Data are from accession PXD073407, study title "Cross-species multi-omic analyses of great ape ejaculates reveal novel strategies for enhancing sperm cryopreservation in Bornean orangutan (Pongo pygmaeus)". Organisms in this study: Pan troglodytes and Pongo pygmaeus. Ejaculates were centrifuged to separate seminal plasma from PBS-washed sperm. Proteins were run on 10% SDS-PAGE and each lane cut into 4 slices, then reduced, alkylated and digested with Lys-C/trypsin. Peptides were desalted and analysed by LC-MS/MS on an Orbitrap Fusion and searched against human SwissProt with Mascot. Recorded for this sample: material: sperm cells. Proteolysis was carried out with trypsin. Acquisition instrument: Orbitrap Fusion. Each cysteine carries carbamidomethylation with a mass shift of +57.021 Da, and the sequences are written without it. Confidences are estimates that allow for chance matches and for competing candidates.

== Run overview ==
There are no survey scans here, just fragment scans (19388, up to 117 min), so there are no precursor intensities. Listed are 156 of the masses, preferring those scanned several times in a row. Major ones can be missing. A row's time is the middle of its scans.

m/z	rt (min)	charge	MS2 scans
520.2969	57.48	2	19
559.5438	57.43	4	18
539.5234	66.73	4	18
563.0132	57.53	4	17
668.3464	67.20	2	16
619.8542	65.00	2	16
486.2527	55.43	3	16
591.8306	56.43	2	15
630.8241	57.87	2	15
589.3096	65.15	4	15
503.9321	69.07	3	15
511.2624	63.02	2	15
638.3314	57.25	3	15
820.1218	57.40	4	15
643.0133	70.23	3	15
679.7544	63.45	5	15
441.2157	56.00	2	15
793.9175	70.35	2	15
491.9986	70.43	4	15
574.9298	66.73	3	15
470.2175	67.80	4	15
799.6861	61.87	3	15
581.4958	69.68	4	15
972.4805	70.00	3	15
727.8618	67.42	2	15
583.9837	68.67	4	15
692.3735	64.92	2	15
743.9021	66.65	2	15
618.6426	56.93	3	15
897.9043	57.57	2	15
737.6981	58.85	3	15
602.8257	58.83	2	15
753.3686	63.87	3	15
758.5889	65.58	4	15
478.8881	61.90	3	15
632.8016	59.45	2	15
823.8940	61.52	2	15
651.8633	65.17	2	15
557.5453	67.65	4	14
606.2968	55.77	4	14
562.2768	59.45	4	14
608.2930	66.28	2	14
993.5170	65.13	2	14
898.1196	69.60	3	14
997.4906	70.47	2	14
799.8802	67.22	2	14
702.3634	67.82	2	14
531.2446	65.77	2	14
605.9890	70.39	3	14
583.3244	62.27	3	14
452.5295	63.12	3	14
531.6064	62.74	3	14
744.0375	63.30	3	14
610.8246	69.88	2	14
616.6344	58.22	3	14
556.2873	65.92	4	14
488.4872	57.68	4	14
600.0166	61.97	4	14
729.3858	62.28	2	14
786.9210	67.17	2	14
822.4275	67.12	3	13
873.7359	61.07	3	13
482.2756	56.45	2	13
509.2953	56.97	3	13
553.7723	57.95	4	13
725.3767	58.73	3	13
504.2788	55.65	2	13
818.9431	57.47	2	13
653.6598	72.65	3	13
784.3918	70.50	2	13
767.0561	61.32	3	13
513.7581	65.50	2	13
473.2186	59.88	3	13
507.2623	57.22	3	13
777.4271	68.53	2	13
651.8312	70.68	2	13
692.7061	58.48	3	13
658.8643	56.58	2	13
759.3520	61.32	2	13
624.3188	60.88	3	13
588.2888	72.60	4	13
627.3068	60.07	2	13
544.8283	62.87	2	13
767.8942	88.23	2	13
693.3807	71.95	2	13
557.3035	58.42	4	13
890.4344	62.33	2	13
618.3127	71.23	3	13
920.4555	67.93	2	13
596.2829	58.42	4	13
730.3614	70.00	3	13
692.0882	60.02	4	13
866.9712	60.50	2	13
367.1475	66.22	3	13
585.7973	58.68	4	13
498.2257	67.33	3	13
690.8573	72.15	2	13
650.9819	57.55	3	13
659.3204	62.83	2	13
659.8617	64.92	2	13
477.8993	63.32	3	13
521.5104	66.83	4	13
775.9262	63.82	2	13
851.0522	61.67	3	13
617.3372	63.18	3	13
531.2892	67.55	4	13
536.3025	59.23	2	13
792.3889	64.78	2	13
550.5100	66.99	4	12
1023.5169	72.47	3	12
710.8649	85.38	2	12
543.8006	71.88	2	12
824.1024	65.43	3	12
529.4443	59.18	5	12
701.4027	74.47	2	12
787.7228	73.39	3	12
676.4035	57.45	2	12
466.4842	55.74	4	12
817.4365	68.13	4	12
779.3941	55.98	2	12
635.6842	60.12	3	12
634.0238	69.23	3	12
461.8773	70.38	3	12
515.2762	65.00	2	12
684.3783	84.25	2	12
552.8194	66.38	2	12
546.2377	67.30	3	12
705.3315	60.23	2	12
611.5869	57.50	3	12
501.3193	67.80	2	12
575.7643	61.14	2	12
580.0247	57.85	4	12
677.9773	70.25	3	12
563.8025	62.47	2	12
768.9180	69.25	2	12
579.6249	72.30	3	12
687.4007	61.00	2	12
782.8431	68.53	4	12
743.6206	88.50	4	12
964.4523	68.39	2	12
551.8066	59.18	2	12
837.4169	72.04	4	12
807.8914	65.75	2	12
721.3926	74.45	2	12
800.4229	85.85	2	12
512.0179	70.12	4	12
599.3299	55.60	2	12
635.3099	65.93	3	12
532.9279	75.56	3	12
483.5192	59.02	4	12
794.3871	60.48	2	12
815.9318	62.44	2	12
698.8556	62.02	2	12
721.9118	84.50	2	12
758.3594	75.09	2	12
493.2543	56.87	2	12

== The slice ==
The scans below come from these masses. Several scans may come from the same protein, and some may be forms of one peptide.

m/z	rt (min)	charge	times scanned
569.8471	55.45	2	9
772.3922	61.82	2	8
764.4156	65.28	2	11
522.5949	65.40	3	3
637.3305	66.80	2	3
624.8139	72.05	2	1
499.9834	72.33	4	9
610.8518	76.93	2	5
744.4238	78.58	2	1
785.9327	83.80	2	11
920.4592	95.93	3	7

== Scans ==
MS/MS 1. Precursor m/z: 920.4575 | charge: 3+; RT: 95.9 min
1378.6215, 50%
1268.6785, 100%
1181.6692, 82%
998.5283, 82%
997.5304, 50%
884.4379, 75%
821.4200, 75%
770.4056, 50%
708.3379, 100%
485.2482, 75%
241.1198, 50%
Best match: DENLHVLNEDQALSALINWVYFR
Assignment confidence: highly likely, 90%
Could also be: none
From: Calicin (CCIN, H2R6P2)
Identified fragments:
485.2482  y3
708.3379  b6
770.4056  y5
821.4200  b7
884.4379  y6
997.5304  y7
1181.6692  y9
1268.6785  y10
1378.6215  b12

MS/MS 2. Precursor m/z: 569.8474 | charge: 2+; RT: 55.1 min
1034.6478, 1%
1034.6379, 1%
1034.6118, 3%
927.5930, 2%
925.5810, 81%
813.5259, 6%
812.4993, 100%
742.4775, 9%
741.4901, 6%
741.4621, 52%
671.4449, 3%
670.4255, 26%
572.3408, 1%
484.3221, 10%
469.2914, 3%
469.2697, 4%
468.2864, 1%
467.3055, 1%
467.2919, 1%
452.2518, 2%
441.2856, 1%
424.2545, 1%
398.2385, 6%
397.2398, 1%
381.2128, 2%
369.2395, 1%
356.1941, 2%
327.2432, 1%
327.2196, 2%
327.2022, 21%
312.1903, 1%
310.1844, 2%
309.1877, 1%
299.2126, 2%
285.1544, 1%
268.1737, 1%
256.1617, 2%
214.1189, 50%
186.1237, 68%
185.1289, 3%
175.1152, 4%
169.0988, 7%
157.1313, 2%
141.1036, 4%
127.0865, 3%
Best match: NVLAAVSPLVR
Assignment confidence: almost certain, 99%
Could also be: none
From: Calicin (CCIN, H2R6P2)
Identified fragments:
185.1289  internal LA
186.1237  a2
214.1189  b2
309.1877  b3-18
327.2022  b3
381.2128  b4-17
398.2385  b4
452.2518  b5-17
467.2919  y4-17
469.2697  b5
484.3221  y4
670.4255  y6
741.4621  y7
812.4993  y8
925.5810  y9

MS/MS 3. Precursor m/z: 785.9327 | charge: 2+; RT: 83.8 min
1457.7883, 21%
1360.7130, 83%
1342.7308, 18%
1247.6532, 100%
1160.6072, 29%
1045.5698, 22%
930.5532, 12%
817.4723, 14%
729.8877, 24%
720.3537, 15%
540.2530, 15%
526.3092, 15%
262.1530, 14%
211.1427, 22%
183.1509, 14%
Best match: LPLSDDLLESLLSR
Assignment confidence: almost certain, 99%
Could also be: none
From: EF-hand domain-containing family member C2 (EFHC2, H2QYH8)
Identified fragments:
183.1509  a2
211.1427  b2
262.1530  y2
817.4723  y7
930.5532  y8
1045.5698  y9
1160.6072  y10
1247.6532  y11
1342.7308  y12-18
1360.7130  y12
1457.7883  y13

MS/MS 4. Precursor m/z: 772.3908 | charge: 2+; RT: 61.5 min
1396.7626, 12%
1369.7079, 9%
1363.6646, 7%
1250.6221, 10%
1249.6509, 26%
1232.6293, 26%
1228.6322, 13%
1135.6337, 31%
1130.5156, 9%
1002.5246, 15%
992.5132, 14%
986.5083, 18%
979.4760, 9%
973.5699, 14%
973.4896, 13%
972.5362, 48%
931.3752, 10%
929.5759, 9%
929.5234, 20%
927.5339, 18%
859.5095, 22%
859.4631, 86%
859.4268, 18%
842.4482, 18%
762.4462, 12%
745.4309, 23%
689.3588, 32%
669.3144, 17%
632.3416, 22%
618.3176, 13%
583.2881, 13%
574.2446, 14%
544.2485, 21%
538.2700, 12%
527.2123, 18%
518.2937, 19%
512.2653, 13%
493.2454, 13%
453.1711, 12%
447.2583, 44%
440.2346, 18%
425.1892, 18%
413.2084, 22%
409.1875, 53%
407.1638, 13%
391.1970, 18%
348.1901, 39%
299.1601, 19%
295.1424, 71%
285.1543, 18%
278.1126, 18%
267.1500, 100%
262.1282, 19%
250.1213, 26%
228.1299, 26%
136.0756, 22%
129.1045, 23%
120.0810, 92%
Best match: FFNYINLNAVSNK
Assignment confidence: almost certain, 99%
Could also be: none
From: Calicin (CCIN, H2R6P2)
Identified fragments:
120.0810  immonium F
136.0756  immonium Y
250.1213  internal NY-28
267.1500  a2
278.1126  internal NY
285.1543  internal NAV
295.1424  b2
348.1901  y3
391.1970  internal NYI
409.1875  b3
447.2583  y4
518.2937  y5
538.2700  internal FNYI
632.3416  y6
745.4309  y7
842.4482  y8-17
859.4631  y8
972.5362  y9
1232.6293  y11-17
1249.6509  y11

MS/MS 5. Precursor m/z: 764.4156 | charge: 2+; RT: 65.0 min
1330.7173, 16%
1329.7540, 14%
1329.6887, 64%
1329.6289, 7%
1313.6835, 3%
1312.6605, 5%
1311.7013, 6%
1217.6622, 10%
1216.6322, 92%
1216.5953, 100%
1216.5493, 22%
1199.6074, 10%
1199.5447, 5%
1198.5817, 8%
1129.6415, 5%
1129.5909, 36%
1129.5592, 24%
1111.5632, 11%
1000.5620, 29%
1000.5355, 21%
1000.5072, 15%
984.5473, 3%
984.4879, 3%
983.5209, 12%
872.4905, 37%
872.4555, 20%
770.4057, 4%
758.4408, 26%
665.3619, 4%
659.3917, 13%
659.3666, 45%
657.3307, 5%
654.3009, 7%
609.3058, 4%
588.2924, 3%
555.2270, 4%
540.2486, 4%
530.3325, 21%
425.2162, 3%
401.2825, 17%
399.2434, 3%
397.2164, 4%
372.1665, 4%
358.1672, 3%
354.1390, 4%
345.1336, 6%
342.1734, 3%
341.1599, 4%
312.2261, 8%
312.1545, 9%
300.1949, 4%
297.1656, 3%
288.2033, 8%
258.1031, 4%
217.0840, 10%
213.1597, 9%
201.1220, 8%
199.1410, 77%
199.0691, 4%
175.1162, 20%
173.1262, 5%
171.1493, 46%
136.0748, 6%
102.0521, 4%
Best match: VVISEQNVEELLR
Assignment confidence: almost certain, 99%
Could also be: none
From: Calicin (CCIN, H2R6P2)
Identified fragments:
171.1493  a2
175.1162  y1
199.1410  b2
201.1220  internal IS
213.1597  internal VI
217.0840  internal SE
288.2033  y2
312.2261  b3
401.2825  y3
530.3325  y4
659.3666  y5
665.3619  y11(2+)
758.4408  y6
770.4057  b7
872.4905  y7
983.5209  y8-17
1000.5355  y8
1111.5632  y9-18
1129.5909  y9
1199.6074  y10-17
1216.6322  y10
1311.7013  y11-18
1312.6605  y11-17
1329.6887  y11

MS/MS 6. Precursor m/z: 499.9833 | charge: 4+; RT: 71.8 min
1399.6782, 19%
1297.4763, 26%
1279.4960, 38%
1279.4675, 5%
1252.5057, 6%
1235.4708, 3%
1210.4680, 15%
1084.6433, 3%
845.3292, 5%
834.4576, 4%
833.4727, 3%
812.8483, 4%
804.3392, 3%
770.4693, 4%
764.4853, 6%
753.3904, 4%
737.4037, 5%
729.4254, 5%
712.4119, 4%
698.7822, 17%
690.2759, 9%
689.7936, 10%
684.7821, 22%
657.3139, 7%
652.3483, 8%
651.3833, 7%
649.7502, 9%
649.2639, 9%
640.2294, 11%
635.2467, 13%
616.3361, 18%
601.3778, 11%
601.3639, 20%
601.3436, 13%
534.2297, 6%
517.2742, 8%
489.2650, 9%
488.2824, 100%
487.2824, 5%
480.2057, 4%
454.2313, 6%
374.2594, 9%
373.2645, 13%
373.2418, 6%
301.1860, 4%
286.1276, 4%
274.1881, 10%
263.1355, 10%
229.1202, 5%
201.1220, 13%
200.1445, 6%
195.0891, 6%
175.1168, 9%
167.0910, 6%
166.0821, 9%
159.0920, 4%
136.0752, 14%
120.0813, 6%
Best match: GHYTEGAELVDSVLDVVR with a calcium ion in place of two protons (+37.947 Da); the site is not settled
Assignment confidence: highly likely, 90%
Could also be: none
From: Tubulin beta chain (TUBB, Q7JJU6)
Identified fragments:
136.0752  immonium Y
167.0910  a2
175.1168  y1
195.0891  b2
201.1220  internal LD-28
229.1202  internal LD
274.1881  y2
301.1860  y5(2+)
488.2824  y4
601.3639  y5
649.2639  b12(2+)
689.7936  b13-18(2+)
698.7822  b13(2+)
812.8483  b15(2+)
845.3292  b8
1210.4680  b11
1279.4960  b12-18
1297.4763  b12

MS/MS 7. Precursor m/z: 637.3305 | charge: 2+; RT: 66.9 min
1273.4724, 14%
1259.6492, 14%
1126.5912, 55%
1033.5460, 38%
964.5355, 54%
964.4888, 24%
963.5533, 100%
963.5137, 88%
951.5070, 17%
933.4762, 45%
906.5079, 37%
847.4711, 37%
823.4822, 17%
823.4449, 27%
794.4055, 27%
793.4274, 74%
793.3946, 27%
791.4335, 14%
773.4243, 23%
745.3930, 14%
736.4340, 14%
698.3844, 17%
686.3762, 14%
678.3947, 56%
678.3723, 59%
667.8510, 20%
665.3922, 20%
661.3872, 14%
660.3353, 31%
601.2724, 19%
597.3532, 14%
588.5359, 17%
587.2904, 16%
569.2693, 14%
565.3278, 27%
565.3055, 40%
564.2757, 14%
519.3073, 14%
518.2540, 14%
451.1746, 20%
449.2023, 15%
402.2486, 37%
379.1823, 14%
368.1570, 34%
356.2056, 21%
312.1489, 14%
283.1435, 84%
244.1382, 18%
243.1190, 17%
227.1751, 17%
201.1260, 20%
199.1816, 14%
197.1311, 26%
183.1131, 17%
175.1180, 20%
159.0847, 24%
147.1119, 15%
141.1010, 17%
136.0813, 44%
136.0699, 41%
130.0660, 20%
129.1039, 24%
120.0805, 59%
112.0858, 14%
Best match: FYGLDLYGGLR
Assignment confidence: highly likely, 90%
Could also be: none
From: Acrosin-binding protein (ACRBP, G2HEW0)
Identified fragments:
112.0858  immonium R-17
120.0805  immonium F
175.1180  y1
283.1435  a2
368.1570  b3
402.2486  y4
449.2023  internal YGLD
565.3055  y5
678.3947  y6
793.4274  y7
906.5079  y8
963.5137  y9
1126.5912  y10

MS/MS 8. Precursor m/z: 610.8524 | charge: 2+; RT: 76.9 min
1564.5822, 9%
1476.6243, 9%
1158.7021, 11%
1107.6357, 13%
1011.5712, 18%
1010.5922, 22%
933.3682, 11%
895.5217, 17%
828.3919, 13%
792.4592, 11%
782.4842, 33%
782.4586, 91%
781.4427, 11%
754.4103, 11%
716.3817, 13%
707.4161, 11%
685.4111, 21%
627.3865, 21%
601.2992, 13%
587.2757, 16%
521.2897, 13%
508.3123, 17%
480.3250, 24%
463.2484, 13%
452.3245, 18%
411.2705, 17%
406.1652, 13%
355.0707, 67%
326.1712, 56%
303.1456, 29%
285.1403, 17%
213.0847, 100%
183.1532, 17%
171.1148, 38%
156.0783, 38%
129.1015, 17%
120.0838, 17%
Best match: LPDLPIGLVFH
Assignment confidence: almost certain, 99%
Could also be: none
From: Calicin (CCIN, H2R6P2)
Identified fragments:
120.0838  immonium F
156.0783  y1
183.1532  a2
303.1456  y2
326.1712  b3
480.3250  internal PIGLV
627.3865  internal PIGLVF
685.4111  y6
782.4586  y7
1010.5922  y9
1107.6357  y10

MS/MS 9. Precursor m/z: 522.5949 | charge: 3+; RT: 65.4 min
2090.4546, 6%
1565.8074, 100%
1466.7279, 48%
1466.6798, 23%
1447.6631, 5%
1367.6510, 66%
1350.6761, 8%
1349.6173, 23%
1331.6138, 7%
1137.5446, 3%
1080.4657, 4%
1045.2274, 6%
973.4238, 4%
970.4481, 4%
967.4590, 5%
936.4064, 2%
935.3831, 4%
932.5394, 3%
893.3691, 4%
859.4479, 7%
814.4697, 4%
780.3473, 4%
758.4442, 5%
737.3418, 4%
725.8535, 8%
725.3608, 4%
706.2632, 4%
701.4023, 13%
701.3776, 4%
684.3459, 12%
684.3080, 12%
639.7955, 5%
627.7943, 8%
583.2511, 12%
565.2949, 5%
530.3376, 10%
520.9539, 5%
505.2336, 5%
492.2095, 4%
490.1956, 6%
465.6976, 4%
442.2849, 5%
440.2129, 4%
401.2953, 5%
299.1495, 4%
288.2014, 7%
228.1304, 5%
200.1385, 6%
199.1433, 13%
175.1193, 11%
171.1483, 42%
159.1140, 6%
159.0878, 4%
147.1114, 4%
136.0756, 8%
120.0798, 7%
Relative to scan 5, the neutral mass is about 37.95 Da heavier. The peaks in common include scan 5's b2, y1, y2, y4 and y6. Shifted by that mass: scan 5's y11 to 1367.6510.
Best match: VVISEQNVEELLR plus a calcium ion in place of two protons (+37.947 Da), site not determined
Assignment confidence: highly likely, 90%
Could also be: none
From: Calicin (CCIN, H2R6P2)
Identified fragments:
171.1483  a2
175.1193  y1
199.1433  b2
288.2014  y2
530.3376  y4
627.7943  y10(2+)
725.3608  y12-17(2+)
758.4442  y6
1349.6173  y11-18
1367.6510  y11
1466.7279  y12

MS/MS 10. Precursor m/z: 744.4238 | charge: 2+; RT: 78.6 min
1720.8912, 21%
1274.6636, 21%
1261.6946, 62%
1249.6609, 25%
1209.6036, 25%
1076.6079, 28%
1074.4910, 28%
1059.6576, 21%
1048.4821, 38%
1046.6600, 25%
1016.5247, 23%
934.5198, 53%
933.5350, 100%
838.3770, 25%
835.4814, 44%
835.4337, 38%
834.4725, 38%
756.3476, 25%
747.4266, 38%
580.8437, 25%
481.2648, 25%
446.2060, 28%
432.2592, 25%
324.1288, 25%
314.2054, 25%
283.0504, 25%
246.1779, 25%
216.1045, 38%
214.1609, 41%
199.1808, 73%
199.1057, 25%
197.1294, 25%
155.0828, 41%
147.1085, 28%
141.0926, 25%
Best match: none found

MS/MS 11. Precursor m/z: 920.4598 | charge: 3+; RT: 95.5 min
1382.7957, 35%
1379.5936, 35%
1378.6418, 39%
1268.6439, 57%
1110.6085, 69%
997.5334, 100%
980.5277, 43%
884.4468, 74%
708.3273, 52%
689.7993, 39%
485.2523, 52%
Same precursor as scan 1 and at about the same time. The peaks in common include scan 1's b6, b12, y3, y6 and y7.
Best match: DENLHVLNEDQALSALINWVYFR
Assignment confidence: highly likely, 90%
Could also be: none
From: Calicin (CCIN, H2R6P2)
Identified fragments:
485.2523  y3
708.3273  b6
884.4468  y6
997.5334  y7
1110.6085  y8
1378.6418  b12

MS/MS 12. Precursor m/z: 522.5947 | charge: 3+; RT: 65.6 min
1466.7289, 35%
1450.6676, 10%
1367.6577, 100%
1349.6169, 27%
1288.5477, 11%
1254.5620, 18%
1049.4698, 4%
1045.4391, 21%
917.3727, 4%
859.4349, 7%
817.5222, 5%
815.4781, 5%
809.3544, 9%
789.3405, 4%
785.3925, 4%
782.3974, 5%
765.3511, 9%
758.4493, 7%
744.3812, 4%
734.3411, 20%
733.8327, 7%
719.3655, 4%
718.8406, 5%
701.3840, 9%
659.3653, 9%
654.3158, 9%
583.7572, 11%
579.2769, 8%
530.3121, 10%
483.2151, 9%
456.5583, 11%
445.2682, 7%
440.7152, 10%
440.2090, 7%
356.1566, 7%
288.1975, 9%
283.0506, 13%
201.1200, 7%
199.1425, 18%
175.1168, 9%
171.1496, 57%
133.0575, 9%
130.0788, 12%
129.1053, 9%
Same precursor as scan 9 and at about the same time. Recurring here: scan 9's b2, y1, y2, y6, y11 and y12.
Best match: VVISEQNVEELLR, carrying a calcium ion in place of two protons (+37.947 Da) at an undetermined site
Assignment confidence: highly likely, 90%
Could also be: none
From: Calicin (CCIN, H2R6P2)
Identified fragments:
171.1496  a2
175.1168  y1
199.1425  b2
288.1975  y2
659.3653  y5
758.4493  y6
1254.5620  y10
1349.6169  y11-18
1367.6577  y11
1466.7289  y12

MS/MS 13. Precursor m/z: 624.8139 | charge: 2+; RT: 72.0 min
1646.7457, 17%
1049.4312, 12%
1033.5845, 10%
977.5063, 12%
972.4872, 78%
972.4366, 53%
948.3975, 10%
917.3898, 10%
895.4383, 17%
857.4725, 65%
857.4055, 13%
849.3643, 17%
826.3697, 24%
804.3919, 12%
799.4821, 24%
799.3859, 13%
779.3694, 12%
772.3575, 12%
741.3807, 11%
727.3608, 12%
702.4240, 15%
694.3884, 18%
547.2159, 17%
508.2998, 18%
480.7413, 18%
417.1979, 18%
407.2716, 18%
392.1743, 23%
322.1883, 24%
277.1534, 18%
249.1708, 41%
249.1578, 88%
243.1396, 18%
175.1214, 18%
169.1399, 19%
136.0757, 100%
Best match: YIDYWTFLK
Assignment confidence: highly likely, 95%
Could also be: none
From: EF-hand domain-containing family member C2 (EFHC2, H2QYH8)
Identified fragments:
136.0757  immonium Y
249.1578  a2
277.1534  b2
392.1743  b3
407.2716  y3
694.3884  y5
857.4725  y6
972.4872  y7

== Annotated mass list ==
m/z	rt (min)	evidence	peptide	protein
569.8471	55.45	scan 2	NVLAAVSPLVR	CCIN
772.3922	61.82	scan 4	FFNYINLNAVSNK	CCIN
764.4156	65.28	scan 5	VVISEQNVEELLR	CCIN
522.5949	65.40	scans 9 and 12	VVISEQNVEELLR with a calcium ion in place of two protons (+37.947 Da) (unlocalised)	CCIN
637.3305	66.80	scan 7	FYGLDLYGGLR	ACRBP
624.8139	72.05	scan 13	YIDYWTFLK	EFHC2
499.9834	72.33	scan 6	GHYTEGAELVDSVLDVVR with a calcium ion in place of two protons (+37.947 Da) (unlocalised)	TUBB
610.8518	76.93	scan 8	LPDLPIGLVFH	CCIN
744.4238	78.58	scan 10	no label	-
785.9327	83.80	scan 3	LPLSDDLLESLLSR	EFHC2
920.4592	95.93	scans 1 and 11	DENLHVLNEDQALSALINWVYFR	CCIN

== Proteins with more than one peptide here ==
- Scans 1, 2, 4, 5, 8, 9, 11 and 12: 5 peptides of Calicin (CCIN, H2R6P2). These scans cover residues 44-54, 94-106, 186-208, 219-231 and 358-368 of its 588 residues.
- Scans 3 and 13: 2 peptides of EF-hand domain-containing family member C2 (EFHC2, H2QYH8). These scans cover residues 668-681 and 733-741 of its 749 residues.